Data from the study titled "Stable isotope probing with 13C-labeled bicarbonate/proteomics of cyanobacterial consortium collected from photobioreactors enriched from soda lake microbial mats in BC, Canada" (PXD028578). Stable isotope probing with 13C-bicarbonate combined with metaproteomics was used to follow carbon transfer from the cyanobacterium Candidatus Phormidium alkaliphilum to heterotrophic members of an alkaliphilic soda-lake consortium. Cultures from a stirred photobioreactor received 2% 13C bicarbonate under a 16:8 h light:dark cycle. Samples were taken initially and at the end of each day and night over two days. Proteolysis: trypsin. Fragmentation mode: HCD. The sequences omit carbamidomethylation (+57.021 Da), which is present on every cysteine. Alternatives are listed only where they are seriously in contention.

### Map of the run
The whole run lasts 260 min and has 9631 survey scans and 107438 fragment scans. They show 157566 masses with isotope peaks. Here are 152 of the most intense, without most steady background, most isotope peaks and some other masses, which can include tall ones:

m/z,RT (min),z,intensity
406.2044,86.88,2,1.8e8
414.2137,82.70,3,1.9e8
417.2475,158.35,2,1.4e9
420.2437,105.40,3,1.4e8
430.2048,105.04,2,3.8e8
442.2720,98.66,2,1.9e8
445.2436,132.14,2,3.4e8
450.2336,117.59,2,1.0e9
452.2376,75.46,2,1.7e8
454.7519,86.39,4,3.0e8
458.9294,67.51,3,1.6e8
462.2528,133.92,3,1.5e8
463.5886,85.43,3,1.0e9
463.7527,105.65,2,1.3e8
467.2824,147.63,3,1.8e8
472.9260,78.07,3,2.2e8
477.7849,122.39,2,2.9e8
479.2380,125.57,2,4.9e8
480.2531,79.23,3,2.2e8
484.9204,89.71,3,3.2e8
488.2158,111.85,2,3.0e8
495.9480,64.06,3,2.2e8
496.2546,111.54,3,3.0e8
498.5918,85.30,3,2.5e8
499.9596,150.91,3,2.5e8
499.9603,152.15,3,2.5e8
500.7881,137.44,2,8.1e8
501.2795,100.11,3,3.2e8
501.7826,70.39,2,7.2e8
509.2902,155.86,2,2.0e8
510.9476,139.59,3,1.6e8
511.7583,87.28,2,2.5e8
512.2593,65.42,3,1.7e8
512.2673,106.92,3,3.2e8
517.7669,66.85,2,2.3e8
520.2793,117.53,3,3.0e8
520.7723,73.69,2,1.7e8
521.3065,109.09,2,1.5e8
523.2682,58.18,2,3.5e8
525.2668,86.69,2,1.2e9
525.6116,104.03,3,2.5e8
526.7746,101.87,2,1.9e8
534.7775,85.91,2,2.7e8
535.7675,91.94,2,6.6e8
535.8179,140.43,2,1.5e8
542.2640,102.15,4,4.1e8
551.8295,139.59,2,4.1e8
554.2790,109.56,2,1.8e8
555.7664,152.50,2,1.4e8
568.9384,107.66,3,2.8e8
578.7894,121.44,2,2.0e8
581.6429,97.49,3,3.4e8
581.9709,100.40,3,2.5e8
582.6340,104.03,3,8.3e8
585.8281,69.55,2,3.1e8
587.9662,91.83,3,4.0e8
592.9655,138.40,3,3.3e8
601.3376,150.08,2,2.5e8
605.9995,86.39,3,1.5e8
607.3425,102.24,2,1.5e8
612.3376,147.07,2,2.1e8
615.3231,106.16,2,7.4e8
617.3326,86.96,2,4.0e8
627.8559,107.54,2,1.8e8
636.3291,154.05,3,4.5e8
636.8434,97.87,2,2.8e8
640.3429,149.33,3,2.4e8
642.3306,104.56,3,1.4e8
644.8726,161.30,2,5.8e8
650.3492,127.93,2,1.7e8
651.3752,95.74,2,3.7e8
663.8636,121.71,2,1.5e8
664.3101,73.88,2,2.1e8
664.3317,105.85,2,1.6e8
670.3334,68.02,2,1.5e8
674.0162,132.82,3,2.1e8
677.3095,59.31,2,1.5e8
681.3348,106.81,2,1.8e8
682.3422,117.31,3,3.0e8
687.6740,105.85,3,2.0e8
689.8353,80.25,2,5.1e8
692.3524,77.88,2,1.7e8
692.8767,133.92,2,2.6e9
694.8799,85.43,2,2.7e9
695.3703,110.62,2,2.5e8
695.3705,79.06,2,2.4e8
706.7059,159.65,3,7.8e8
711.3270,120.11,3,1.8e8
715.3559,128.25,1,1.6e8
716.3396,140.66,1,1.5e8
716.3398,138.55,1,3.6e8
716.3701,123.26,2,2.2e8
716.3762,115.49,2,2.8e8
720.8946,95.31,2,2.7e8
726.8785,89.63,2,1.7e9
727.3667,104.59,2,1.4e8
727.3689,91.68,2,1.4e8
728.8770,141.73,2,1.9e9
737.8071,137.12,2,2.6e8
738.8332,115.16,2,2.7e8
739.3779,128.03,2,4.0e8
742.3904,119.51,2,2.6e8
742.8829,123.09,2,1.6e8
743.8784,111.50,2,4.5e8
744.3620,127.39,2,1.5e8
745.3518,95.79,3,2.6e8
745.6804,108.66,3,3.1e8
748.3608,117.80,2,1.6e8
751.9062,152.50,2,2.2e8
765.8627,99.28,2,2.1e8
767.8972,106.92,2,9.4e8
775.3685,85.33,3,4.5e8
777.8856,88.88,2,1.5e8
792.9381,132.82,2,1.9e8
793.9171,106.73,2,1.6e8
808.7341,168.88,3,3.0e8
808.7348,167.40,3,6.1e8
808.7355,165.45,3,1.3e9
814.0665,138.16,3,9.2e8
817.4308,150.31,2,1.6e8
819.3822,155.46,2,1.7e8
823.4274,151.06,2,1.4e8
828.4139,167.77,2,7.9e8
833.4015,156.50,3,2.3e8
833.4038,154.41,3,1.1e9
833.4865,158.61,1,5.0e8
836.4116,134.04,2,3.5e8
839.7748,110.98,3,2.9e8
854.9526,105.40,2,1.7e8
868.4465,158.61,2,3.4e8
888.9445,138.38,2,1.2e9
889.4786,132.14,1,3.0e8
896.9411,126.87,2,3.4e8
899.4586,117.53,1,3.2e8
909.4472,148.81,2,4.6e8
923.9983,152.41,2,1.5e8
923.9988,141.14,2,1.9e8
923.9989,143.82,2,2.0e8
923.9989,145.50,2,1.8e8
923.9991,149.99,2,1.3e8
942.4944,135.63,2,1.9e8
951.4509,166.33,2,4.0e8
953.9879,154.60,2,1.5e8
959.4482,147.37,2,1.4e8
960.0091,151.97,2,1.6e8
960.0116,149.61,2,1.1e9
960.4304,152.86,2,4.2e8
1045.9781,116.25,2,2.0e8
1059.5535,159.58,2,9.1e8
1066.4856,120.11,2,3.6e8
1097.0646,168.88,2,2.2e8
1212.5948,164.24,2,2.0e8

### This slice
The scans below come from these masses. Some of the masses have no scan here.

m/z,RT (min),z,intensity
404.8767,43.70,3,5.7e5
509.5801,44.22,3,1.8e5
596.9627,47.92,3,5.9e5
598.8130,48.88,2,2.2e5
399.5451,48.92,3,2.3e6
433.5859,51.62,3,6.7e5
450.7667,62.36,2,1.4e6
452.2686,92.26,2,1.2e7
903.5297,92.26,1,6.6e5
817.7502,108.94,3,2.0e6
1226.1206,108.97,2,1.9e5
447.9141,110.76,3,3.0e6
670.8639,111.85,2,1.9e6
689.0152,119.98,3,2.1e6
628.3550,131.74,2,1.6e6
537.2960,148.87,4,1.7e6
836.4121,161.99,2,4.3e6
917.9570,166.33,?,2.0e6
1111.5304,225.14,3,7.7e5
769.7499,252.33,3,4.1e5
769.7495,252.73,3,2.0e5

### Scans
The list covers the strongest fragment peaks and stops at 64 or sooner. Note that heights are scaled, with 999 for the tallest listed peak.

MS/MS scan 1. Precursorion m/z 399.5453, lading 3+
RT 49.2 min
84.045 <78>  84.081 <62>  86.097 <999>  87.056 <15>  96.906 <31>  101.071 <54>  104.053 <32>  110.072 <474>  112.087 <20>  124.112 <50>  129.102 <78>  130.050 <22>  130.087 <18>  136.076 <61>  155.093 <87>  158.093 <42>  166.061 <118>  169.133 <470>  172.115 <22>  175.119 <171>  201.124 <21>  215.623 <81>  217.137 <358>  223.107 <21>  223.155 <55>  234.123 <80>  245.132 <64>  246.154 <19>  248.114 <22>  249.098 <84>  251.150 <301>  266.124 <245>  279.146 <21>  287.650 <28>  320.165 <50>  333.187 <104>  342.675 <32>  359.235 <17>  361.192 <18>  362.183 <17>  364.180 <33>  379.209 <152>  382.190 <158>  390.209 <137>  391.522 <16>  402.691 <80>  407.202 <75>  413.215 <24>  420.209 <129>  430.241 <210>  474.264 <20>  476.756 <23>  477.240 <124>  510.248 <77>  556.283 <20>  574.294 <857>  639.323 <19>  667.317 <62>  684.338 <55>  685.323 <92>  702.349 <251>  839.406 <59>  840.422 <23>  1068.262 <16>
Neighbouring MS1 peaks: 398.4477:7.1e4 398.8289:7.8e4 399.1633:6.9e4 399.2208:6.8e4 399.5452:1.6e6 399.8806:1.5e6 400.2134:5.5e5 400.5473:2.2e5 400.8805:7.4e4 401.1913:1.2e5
Peak assignments:
175.119 → y1 +R
333.187 → y3 +GT
390.209 → y4 +G
477.240 → y5 +S
574.294 → y6 +P
287.650 → y6 2+
702.349 → y7 +Q
839.406 → y8 +H
420.209 → y8 2+
476.756 → y9 2+ +I
245.132 → b2 +IM
158.093 → y1-NH3
556.283 → y6-H2O
684.338 → y7-H2O
685.323 → y7-NH3
342.675 → y7-H2O 2+
217.137 → a2
223.155 → int. IH-CO
251.150 → int. IH
266.124 → int. HQ
379.209 → int. IHQ
382.190 → int. MIH
510.248 → int. MIHQ
84.045 → imm. Q-NH3
86.097 → imm. L/I
101.071 → imm. Q
104.053 → imm. M
110.072 → imm. H
112.087 → imm. R-NH3
Rank 1: IMIHQPSGGTR [0.99]

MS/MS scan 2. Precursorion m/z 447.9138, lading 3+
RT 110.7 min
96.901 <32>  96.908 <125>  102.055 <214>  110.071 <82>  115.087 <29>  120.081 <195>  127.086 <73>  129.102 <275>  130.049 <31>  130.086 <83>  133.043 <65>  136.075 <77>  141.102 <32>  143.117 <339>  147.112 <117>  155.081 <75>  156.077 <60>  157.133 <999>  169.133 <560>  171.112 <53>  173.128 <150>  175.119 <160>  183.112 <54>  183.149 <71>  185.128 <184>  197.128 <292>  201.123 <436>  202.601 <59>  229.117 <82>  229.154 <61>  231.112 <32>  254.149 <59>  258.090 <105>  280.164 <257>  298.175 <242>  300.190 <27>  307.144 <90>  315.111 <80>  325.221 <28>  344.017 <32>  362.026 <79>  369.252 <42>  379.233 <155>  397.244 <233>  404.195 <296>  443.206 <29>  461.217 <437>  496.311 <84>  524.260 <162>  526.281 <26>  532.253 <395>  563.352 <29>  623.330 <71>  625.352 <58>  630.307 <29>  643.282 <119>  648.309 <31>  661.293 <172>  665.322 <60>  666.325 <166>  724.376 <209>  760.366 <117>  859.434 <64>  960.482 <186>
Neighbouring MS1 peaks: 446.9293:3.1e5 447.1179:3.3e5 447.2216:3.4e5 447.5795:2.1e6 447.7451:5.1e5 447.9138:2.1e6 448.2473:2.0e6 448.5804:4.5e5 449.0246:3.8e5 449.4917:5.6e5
Peak assignments:
147.112 → y1 +K
307.144 → y2 +C
404.195 → y3 +P
202.601 → y3 2+
461.217 → y4 +G
231.112 → y4 2+
532.253 → y5 +A
661.293 → y6 +E
760.366 → y7 +V
859.434 → y8 +V
960.482 → y9 +T
185.128 → b2 +AI
129.102 → y1-H2O
130.086 → y1-NH3
443.206 → y4-H2O
643.282 → y6-H2O
563.352 → b6-H2O
157.133 → a2
280.164 → int. PVT-H2O
298.175 → int. PVT
300.190 → int. VTV
315.111 → int. GPC
397.244 → int. PVTV
496.311 → int. PVTVV
625.352 → int. PVTVVE
102.055 → imm. E
133.043 → imm. C(cam)
Rank 1: AIPVTVVEAGPCK isolated at M+1 [0.99]

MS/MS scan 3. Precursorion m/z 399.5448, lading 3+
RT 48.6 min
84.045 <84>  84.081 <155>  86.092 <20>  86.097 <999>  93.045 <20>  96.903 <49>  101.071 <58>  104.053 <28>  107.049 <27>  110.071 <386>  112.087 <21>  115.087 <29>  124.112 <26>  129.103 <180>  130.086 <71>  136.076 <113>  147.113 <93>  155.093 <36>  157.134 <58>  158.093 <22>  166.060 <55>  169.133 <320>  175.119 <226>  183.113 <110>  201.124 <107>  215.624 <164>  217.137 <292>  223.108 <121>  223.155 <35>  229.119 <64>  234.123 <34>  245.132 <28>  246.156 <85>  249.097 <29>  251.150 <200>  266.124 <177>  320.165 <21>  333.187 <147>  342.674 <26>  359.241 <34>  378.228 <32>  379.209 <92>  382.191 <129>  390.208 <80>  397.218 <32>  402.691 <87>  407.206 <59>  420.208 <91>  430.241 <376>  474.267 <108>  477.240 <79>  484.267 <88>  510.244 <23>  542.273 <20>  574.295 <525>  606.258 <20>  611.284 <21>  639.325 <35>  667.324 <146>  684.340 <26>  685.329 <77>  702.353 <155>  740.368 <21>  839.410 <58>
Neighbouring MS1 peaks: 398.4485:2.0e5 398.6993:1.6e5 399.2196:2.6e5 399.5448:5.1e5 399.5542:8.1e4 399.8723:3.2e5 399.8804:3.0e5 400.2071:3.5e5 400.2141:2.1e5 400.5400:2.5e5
The same precursor as scan 1. Recurring here: that scan's y1, y3, y4, y5, y6, y7, y8 and y8 2+.
Peak assignments:
175.119 → y1 +R
333.187 → y3 +GT
390.208 → y4 +G
477.240 → y5 +S
574.295 → y6 +P
702.353 → y7 +Q
839.410 → y8 +H
420.208 → y8 2+
542.273 → y10 2+ +MI
245.132 → b2 +IM
158.093 → y1-NH3
684.340 → y7-H2O
685.329 → y7-NH3
342.674 → y7-H2O 2+
217.137 → a2
223.155 → int. IH-CO
251.150 → int. IH
266.124 → int. HQ
379.209 → int. IHQ
382.191 → int. MIH
84.045 → imm. Q-NH3
86.097 → imm. L/I
101.071 → imm. Q
104.053 → imm. M
110.071 → imm. H
112.087 → imm. R-NH3
Rank 1: IMIHQPSGGTR [0.99]

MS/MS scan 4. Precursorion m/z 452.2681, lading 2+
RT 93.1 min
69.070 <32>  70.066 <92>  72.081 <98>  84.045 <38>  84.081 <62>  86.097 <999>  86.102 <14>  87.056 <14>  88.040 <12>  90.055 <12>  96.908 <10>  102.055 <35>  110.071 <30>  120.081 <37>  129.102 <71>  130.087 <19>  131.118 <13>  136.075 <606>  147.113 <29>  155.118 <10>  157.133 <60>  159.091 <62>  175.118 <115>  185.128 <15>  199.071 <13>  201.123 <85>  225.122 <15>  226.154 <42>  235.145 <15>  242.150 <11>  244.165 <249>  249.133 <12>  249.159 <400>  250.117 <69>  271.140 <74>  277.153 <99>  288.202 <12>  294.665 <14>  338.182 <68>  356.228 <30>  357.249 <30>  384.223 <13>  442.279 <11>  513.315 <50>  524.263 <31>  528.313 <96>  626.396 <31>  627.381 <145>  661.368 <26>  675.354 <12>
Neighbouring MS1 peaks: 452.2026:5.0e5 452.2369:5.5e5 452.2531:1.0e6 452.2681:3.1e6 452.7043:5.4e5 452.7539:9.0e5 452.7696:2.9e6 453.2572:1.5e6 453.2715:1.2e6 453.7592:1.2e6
Peak assignments:
147.113 → y1 +K
244.165 → y2 +P
357.249 → y3 +L
528.313 → y5 +GN
627.381 → y6 +V
277.153 → b2 +LY
129.102 → y1-H2O
130.087 → y1-NH3
226.154 → y2-H2O
249.159 → a2
271.140 → int. VGN
384.223 → int. VGNL
70.066 → imm. P
72.081 → imm. V
84.081 → imm. K-NH3
86.097 → imm. L/I
87.056 → imm. N
136.075 → imm. Y
Rank 1: LYVGNLPK [0.98]

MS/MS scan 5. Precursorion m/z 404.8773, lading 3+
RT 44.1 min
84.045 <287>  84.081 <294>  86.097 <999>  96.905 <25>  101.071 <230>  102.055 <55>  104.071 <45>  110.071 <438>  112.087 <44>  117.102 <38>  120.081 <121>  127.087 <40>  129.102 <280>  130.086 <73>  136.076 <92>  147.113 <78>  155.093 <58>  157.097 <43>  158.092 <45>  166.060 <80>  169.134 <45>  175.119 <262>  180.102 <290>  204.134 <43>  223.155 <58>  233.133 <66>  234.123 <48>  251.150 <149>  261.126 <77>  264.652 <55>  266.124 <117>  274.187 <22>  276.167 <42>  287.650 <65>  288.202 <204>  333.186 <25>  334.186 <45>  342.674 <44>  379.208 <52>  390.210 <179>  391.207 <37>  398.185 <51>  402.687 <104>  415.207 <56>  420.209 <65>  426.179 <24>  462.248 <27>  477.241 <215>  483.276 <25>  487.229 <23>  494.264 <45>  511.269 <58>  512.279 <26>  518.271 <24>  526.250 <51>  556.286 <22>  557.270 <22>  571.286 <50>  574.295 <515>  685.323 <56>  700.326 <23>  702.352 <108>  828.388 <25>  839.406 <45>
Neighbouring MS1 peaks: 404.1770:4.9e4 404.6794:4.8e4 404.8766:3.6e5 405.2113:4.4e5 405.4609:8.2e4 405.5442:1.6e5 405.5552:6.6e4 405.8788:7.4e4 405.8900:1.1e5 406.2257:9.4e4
Against scan 1, this peptide measures about 16.00 Da heavier. Recurring here: that scan's y3, y4, y5, y6, y6 2+, y7, y8 and y8 2+. Moved by the same mass: that scan's b2 to 261.126.
Peak assignments:
175.119 → y1 +R
276.167 → y2 +T
333.186 → y3 +G
390.210 → y4 +G
477.241 → y5 +S
574.295 → y6 +P
287.650 → y6 2+
702.352 → y7 +Q
839.406 → y8 +H
420.209 → y8 2+
261.126 → b2 +IM(+15.99)
511.269 → b4 +IH
158.092 → y1-NH3
556.286 → y6-H2O
557.270 → y6-NH3
685.323 → y7-NH3
342.674 → y7-H2O 2+
233.133 → a2
483.276 → a4
223.155 → int. IH-CO
251.150 → int. IH
266.124 → int. HQ
379.208 → int. IHQ
398.185 → int. M(+15.99)IH
84.045 → imm. Q-NH3
86.097 → imm. L/I
101.071 → imm. Q
110.071 → imm. H
112.087 → imm. R-NH3
Rank 1: IM(+15.99)IHQPSGGTR [0.99]

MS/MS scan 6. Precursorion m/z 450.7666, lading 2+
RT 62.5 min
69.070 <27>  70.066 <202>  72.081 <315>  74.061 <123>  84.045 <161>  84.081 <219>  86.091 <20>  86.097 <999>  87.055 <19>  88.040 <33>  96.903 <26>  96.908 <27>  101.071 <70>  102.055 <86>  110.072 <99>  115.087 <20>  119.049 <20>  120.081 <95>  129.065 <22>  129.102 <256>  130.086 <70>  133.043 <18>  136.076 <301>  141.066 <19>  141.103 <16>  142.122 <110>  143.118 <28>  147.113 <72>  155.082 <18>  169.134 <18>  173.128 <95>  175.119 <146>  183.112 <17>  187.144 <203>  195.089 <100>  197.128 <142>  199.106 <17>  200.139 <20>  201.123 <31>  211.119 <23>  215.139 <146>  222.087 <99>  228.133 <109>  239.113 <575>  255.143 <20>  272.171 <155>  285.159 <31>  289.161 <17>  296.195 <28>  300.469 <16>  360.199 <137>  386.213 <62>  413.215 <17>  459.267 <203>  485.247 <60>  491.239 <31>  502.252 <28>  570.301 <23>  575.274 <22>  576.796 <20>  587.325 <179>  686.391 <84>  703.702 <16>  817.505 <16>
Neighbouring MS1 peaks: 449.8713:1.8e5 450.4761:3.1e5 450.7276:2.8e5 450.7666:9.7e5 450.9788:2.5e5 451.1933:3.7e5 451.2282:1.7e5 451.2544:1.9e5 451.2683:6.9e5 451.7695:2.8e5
Peak assignments:
175.119 → y1 +R
289.161 → y2 +N
360.199 → y3 +A
459.267 → y4 +V
587.325 → y5 +Q
686.391 → y6 +V
215.139 → b2 +IT
570.301 → y5-NH3
197.128 → b2-H2O
296.195 → b3-H2O
187.144 → a2
173.128 → int. TV-CO
183.112 → int. TV-H2O
200.139 → int. VQ-CO
201.123 → int. TV
228.133 → int. VQ
413.215 → int. QVAN
72.081 → imm. V
74.061 → imm. T
84.045 → imm. Q-NH3
86.097 → imm. L/I
87.055 → imm. N
101.071 → imm. Q
Rank 1: ITVQVANR [0.99]

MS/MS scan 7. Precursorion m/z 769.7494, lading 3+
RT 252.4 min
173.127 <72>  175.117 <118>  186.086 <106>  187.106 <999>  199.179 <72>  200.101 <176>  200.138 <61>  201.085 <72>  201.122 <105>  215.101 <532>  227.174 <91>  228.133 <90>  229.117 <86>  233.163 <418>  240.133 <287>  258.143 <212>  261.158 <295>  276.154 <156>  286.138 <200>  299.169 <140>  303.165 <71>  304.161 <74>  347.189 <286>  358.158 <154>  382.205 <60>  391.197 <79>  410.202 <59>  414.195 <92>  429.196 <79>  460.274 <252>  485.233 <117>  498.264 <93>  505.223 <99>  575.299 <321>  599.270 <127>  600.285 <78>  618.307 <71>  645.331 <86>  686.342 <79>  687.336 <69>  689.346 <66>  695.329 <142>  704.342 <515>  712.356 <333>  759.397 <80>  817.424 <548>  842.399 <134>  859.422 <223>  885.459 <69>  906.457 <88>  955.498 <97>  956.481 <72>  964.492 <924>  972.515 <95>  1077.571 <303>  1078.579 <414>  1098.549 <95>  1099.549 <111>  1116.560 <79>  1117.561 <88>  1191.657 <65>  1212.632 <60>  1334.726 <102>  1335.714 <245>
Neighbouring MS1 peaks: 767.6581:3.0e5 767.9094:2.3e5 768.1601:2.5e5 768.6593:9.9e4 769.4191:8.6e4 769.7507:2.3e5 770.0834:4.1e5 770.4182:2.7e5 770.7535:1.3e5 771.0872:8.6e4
Peak assignments:
276.154 → y2 +EK
347.189 → y3 +A
460.274 → y4 +L
575.299 → y5 +D
704.342 → y6 +E
817.424 → y7 +I
964.492 → y8 +F
1077.571 → y9 +I
215.101 → b2 +DV
286.138 → b3 +A
414.195 → b4 +Q
485.233 → b5 +A
599.270 → b6 +N
712.356 → b7 +I
859.422 → b8 +F
972.515 → b9 +I
1116.560 → b11 +GS
695.329 → b7-NH3
842.399 → b8-NH3
1098.549 → b11-H2O
187.106 → a2
258.143 → a3
173.127 → int. SL-CO
186.086 → int. AN
199.179 → int. LI-CO
200.101 → int. AQ
200.138 → int. NI-CO
201.085 → int. AE
201.122 → int. SL
227.174 → int. LI
228.133 → int. NI
229.117 → int. DL
233.163 → int. IF-CO
261.158 → int. IF
299.169 → int. VAQ
358.158 → int. IED
429.196 → int. EDLA
505.223 → int. FIED
1078.579 → y9 isotope
1099.549 → b11-H2O isotope
1117.561 → b11 isotope
Rank 1: DVAQANIFIGSLIFIEDLAEK isolated at M+1 [0.99]

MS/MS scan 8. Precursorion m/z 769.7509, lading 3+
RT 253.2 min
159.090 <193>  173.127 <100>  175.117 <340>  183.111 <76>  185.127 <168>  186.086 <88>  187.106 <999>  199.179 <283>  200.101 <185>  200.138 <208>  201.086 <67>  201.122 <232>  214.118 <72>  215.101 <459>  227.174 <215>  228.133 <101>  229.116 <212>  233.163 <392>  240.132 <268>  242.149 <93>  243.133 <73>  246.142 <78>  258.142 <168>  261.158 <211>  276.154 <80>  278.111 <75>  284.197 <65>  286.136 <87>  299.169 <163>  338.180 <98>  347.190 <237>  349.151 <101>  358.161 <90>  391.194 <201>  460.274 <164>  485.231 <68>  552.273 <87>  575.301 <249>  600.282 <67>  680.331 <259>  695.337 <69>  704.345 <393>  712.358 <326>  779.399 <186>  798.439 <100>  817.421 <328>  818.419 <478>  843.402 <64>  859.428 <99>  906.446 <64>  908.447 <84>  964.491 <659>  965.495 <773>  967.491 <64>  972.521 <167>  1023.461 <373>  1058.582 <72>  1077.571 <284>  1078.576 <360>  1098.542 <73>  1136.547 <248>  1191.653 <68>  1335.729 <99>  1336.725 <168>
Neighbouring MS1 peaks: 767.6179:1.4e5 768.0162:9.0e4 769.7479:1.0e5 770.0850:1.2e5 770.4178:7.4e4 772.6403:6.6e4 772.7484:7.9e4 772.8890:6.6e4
Peak assignments:
276.154 → y2 +EK
347.190 → y3 +A
460.274 → y4 +L
575.301 → y5 +D
704.345 → y6 +E
817.421 → y7 +I
964.491 → y8 +F
1077.571 → y9 +I
215.101 → b2 +DV
286.136 → b3 +A
485.231 → b5 +QA
712.358 → b7 +NI
859.428 → b8 +F
972.521 → b9 +I
695.337 → b7-NH3
1098.542 → b11-H2O
187.106 → a2
258.142 → a3
299.169 → int. VAQ
358.161 → int. IED
818.419 → y7 isotope
965.495 → y8 isotope
1078.576 → y9 isotope
Rank 1: DVAQANIFIGSLIFIEDLAEK isolated at M+1 [0.99]

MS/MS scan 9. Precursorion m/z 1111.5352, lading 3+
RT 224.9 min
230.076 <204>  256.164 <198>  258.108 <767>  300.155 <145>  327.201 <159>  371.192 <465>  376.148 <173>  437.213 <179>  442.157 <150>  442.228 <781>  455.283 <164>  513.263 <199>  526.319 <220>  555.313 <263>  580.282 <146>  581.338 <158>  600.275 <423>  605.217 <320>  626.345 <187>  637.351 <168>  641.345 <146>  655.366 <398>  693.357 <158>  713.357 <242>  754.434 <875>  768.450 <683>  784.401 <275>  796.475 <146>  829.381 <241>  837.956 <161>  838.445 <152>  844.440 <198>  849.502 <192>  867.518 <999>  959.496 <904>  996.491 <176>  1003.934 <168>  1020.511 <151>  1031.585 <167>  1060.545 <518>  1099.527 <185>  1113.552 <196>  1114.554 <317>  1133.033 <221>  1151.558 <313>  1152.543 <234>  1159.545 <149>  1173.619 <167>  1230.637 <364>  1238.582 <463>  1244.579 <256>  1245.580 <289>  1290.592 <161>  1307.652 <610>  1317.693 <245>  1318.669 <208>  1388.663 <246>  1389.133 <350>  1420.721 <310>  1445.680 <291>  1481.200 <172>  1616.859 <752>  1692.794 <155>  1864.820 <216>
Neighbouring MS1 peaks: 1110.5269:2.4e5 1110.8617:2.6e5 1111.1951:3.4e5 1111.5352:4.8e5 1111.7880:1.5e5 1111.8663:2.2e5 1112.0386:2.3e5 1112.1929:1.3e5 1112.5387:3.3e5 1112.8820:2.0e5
Peak assignments: none
Rank 1: no peptide assigned

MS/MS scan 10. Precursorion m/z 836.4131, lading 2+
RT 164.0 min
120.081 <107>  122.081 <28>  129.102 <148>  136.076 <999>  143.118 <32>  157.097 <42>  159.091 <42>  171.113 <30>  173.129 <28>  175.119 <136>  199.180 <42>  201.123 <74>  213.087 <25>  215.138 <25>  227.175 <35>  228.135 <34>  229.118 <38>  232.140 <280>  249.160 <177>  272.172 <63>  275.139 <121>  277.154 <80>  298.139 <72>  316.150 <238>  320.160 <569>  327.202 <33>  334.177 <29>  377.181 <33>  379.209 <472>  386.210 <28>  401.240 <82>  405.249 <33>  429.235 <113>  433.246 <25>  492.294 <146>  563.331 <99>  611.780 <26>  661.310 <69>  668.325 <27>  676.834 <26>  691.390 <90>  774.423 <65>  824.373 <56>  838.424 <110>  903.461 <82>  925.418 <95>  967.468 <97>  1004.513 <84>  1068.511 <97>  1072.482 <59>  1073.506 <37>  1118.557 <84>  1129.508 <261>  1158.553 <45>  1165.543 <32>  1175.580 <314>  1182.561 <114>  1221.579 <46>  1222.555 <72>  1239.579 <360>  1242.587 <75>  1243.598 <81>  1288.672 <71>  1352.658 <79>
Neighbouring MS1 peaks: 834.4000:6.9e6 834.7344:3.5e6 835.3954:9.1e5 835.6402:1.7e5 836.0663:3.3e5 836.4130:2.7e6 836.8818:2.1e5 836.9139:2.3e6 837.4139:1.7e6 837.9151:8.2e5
Peak assignments:
175.119 → y1 +R
272.172 → y2 +P
386.210 → y3 +N
661.310 → y6 +GSM
824.373 → y7 +Y
925.418 → y8 +T
1072.482 → y9 +F
1129.508 → y10 +G
1242.587 → y11 +I
201.123 → b2 +LS
316.150 → b3 +D
429.235 → b4 +L
298.139 → b3-H2O
173.129 → a2
401.240 → a4
120.081 → imm. F
136.076 → imm. Y
1243.598 → y11 isotope
Rank 1: LSDLIGFTYGSMNPR isolated at M+1 [0.99]

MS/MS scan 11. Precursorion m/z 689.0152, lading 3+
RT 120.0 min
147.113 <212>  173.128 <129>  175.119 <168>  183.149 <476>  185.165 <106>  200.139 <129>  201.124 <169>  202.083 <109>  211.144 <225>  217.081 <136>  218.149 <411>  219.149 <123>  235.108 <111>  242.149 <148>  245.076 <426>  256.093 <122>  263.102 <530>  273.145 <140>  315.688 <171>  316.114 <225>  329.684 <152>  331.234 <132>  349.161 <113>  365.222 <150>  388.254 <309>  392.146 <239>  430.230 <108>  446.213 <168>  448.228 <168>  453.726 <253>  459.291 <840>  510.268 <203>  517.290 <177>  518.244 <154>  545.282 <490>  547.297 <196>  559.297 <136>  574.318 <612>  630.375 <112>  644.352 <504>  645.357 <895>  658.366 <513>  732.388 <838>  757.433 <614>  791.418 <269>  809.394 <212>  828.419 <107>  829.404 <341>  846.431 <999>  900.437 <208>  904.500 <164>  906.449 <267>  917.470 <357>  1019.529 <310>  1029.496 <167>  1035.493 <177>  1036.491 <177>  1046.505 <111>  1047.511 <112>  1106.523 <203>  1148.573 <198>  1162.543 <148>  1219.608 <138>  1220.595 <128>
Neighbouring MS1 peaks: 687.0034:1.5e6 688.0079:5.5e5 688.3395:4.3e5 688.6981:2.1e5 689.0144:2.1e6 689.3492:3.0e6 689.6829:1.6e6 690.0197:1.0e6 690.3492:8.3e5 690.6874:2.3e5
Peak assignments: none
Rank 1: no reliable match

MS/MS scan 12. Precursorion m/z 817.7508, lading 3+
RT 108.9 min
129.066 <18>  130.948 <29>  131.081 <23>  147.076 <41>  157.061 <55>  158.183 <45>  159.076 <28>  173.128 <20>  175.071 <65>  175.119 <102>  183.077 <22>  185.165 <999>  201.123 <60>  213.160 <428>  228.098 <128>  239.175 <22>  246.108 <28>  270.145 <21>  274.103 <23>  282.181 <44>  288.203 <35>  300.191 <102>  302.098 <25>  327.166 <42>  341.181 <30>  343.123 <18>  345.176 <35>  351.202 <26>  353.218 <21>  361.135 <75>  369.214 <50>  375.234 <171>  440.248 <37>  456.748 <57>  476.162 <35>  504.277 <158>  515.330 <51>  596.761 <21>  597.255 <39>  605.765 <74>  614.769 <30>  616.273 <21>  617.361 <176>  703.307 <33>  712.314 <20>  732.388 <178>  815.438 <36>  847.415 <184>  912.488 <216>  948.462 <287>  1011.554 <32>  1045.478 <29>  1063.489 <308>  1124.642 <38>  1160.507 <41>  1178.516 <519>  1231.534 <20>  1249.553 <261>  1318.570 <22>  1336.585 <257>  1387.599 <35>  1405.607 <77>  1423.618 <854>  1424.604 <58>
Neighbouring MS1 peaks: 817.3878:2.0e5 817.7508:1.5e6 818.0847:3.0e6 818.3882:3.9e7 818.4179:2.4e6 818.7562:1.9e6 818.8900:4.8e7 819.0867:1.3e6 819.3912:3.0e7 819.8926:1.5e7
Peak assignments:
175.119 → y1 +R
515.330 → y5
351.202 → y7 2+ +AD
815.438 → y9 +GG
912.488 → y10 +P
456.748 → y10 2+
1011.554 → y11 +V
1124.642 → y12 +I
614.769 → b10 2+
847.415 → b15 2+
605.765 → b10-H2O 2+
Rank 1: QYDHQVQNNTVIVPGGADAAVVR [0.90]

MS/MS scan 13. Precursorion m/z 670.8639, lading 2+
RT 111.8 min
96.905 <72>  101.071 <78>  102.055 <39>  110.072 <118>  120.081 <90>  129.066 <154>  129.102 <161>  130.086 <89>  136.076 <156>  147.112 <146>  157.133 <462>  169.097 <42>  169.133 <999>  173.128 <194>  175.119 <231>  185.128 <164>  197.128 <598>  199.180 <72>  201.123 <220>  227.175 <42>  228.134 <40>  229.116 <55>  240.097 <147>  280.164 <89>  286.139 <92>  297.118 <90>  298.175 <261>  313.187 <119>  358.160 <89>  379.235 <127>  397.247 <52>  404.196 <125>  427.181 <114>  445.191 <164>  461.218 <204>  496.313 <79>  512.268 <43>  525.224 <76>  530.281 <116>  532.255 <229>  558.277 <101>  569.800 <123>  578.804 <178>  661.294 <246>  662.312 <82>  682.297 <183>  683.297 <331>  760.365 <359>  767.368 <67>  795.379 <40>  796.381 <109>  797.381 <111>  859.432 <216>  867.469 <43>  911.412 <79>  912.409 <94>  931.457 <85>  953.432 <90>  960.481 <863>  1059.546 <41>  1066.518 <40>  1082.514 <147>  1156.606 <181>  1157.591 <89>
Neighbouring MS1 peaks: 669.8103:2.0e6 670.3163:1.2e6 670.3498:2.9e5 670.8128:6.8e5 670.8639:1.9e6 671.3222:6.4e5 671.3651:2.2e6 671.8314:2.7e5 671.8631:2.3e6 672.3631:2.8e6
Peak assignments:
147.112 → y1 +K
404.196 → y3 +PC
461.218 → y4 +G
532.255 → y5 +A
661.294 → y6 +E
760.365 → y7 +V
859.432 → y8 +V
960.481 → y9 +T
1059.546 → y10 +V
530.281 → y10 2+
1156.606 → y11 +P
578.804 → y11 2+
185.128 → b2 +AI
129.102 → y1-H2O
130.086 → y1-NH3
569.800 → y11-H2O 2+
157.133 → a2
280.164 → int. PVT-H2O
298.175 → int. PVT
397.247 → int. PVTV
496.313 → int. PVTVV
102.055 → imm. E
Rank 1: AIPVTVVEAGPCK [0.99]

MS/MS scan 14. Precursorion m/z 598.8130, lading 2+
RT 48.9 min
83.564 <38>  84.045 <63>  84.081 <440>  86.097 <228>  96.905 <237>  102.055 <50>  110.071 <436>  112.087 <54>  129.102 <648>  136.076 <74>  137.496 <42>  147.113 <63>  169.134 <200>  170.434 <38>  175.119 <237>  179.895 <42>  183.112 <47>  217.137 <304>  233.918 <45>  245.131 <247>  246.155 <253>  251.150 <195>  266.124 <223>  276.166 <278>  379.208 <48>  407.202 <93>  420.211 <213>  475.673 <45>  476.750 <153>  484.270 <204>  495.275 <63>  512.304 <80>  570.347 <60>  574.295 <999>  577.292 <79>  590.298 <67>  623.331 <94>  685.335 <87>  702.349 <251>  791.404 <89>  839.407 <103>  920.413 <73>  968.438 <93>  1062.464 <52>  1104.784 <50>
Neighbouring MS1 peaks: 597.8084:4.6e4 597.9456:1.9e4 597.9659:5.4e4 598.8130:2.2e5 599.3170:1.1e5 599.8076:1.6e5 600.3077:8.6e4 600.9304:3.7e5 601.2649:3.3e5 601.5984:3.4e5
Same neutral mass as scan 3, at another charge and at about the same time. Recurring here: scan 3's b2, y1, y6, y7, y8 and y8 2+.
Peak assignments:
175.119 → y1 +R
276.166 → y2 +T
574.295 → y6
702.349 → y7 +Q
839.407 → y8 +H
420.211 → y8 2+
476.750 → y9 2+ +I
245.131 → b2 +IM
495.275 → b4 +IH
623.331 → b5 +Q
217.137 → a2
590.298 → prec-NH3 2+
251.150 → int. IH
266.124 → int. HQ
379.208 → int. IHQ
84.045 → imm. Q-NH3
86.097 → imm. L/I
110.071 → imm. H
112.087 → imm. R-NH3
Rank 1: IMIHQPSGGTR [0.99]

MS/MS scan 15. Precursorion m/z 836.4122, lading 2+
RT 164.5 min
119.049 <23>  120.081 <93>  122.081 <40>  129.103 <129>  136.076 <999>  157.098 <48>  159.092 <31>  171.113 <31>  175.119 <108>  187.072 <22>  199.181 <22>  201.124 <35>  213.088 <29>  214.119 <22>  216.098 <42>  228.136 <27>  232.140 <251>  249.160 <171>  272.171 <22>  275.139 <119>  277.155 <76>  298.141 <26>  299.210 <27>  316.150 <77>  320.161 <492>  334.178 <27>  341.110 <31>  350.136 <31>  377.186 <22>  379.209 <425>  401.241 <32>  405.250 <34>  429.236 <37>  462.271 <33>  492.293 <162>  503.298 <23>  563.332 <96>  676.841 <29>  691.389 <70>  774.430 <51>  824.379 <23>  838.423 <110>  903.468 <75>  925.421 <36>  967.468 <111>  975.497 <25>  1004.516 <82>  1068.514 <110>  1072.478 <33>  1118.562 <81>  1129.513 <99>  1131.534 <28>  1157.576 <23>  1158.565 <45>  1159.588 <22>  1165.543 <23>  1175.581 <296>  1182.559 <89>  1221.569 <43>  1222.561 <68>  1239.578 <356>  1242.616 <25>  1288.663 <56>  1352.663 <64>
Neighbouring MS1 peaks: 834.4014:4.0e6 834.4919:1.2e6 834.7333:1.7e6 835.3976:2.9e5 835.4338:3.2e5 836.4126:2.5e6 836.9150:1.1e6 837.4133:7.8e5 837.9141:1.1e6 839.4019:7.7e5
Peak assignments:
175.119 → y1 +R
272.171 → y2 +P
824.379 → y7
925.421 → y8 +T
1072.478 → y9 +F
1129.513 → y10 +G
201.124 → b2 +LS
316.150 → b3 +D
429.236 → b4 +L
298.141 → b3-H2O
401.241 → a4
120.081 → imm. F
136.076 → imm. Y
Rank 1: LSDLIGFTYGSMNPR isolated at M+1 [0.80]

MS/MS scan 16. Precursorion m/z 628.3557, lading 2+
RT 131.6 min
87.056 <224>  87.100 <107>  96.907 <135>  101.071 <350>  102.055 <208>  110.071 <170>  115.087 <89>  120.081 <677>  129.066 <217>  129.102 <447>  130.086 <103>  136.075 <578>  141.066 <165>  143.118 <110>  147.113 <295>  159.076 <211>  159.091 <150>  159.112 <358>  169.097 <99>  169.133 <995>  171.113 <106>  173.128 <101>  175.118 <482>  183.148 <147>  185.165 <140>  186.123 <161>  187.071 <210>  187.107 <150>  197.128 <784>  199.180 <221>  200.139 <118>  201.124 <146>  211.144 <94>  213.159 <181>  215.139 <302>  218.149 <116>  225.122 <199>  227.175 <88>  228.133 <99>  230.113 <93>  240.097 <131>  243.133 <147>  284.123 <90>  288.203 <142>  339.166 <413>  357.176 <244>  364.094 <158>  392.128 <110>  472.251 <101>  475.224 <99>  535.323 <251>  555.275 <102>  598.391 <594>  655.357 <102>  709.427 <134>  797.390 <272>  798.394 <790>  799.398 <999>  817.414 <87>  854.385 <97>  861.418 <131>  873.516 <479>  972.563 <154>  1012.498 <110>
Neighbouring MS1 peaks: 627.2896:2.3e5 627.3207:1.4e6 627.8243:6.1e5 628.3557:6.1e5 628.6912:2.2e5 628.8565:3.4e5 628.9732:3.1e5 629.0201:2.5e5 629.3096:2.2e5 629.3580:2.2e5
Peak assignments:
147.113 → y1 +K
218.149 → y2 +A
598.391 → y6
873.516 → y8 +FQ
535.323 → y10 2+ +PV
187.071 → b2 +GE
284.123 → b3 +P
129.102 → y1-H2O
130.086 → y1-NH3
200.139 → y2-H2O
201.124 → y2-NH3
709.427 → y7-NH3
159.076 → a2
472.251 → int. PVFQ
101.071 → imm. Q
102.055 → imm. E
120.081 → imm. F
Rank 1: GEPVFQPGLLAK [0.99]

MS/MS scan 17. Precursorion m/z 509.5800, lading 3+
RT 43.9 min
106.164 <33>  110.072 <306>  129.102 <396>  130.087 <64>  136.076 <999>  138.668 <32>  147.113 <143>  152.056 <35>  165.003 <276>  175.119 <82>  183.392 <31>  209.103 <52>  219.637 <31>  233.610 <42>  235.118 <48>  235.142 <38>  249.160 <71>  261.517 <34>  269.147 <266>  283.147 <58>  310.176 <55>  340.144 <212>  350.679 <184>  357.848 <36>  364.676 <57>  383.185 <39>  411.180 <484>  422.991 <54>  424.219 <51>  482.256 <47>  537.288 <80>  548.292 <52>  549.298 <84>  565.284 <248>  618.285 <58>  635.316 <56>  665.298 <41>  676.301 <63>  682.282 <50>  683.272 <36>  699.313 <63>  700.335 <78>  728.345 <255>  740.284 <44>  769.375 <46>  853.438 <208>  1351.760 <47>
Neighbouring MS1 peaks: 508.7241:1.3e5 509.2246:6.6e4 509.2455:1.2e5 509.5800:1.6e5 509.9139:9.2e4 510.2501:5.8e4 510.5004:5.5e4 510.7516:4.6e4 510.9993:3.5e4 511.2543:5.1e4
Peak assignments:
147.113 → y1 +K
310.176 → y2 +Y
424.219 → y3 +N
699.313 → y5 +QM(+15.99)
233.610 → b4 2+
565.284 → b5 +V
283.147 → b5 2+
728.345 → b6 +Y
364.676 → b6 2+
129.102 → y1-H2O
130.087 → y1-NH3
635.316 → y5-CH4SO
682.282 → y5-NH3
537.288 → a5
110.072 → imm. H
136.076 → imm. Y
Rank 1: HRDGVYVQM(+15.99)NYK isolated at M+1 [0.99]

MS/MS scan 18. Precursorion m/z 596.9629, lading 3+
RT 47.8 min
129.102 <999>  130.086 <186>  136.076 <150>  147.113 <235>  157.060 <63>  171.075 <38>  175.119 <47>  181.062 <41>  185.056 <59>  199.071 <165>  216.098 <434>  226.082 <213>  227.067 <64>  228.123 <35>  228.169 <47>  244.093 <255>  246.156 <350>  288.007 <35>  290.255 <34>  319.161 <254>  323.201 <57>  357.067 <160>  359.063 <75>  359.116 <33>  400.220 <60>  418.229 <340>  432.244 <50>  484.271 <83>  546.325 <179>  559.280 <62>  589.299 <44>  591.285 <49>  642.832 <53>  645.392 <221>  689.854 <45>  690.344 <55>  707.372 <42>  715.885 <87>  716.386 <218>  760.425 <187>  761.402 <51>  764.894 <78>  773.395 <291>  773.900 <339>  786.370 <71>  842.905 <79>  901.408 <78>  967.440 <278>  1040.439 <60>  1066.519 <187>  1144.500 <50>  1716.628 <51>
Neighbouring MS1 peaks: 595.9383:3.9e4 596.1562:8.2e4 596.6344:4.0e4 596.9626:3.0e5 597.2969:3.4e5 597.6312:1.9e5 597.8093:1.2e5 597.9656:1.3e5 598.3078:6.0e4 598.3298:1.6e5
Peak assignments: none
Rank 1: no confident match

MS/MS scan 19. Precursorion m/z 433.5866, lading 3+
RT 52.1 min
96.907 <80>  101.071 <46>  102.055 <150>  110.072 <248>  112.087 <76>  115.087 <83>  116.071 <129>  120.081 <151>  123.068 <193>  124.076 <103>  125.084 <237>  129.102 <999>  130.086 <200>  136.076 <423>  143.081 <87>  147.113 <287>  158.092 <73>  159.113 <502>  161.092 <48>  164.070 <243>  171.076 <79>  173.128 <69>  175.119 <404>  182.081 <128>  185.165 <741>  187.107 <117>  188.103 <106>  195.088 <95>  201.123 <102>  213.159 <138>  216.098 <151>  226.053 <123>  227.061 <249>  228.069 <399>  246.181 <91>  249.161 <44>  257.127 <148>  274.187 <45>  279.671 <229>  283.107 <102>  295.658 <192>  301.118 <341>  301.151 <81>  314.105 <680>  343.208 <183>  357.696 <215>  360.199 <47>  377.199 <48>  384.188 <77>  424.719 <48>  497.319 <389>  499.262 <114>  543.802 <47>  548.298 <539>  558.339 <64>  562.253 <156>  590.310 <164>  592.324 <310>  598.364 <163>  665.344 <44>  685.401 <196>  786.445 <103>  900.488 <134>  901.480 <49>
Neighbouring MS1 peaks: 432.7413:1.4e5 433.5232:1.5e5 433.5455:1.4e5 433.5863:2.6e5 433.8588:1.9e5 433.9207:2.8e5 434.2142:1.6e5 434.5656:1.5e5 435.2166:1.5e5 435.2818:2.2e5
Peak assignments:
147.113 → y1 +K
497.319 → y4 +PPR
249.161 → y4 2+
598.364 → y5 +T
685.401 → y6 +S
343.208 → y6 2+
786.445 → y7 +T
900.488 → y8 +N
543.802 → y10 2+ +SV
213.159 → b2 +VI
129.102 → y1-H2O
130.086 → y1-NH3
185.165 → a2
301.151 → int. SVN
112.087 → imm. R-NH3
Rank 1: VISVNTSTPPRK [0.99]

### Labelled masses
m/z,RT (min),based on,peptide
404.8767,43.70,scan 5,IM(+15.99)IHQPSGGTR
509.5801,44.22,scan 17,HRDGVYVQM(+15.99)NYK isolated at M+1
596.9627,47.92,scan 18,not assigned
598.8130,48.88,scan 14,IMIHQPSGGTR
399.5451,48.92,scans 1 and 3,IMIHQPSGGTR
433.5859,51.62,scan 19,VISVNTSTPPRK
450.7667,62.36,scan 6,ITVQVANR
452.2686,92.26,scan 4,LYVGNLPK
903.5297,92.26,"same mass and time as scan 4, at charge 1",LYVGNLPK
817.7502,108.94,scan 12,QYDHQVQNNTVIVPGGADAAVVR
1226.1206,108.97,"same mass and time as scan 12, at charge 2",QYDHQVQNNTVIVPGGADAAVVR
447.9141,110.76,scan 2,AIPVTVVEAGPCK isolated at M+1
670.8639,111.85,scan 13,AIPVTVVEAGPCK
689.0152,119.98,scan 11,not assigned
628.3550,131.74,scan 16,GEPVFQPGLLAK
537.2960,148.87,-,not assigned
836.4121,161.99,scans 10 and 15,LSDLIGFTYGSMNPR isolated at M+1
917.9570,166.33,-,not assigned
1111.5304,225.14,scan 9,not assigned
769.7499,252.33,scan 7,DVAQANIFIGSLIFIEDLAEK isolated at M+1
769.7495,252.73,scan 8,DVAQANIFIGSLIFIEDLAEK isolated at M+1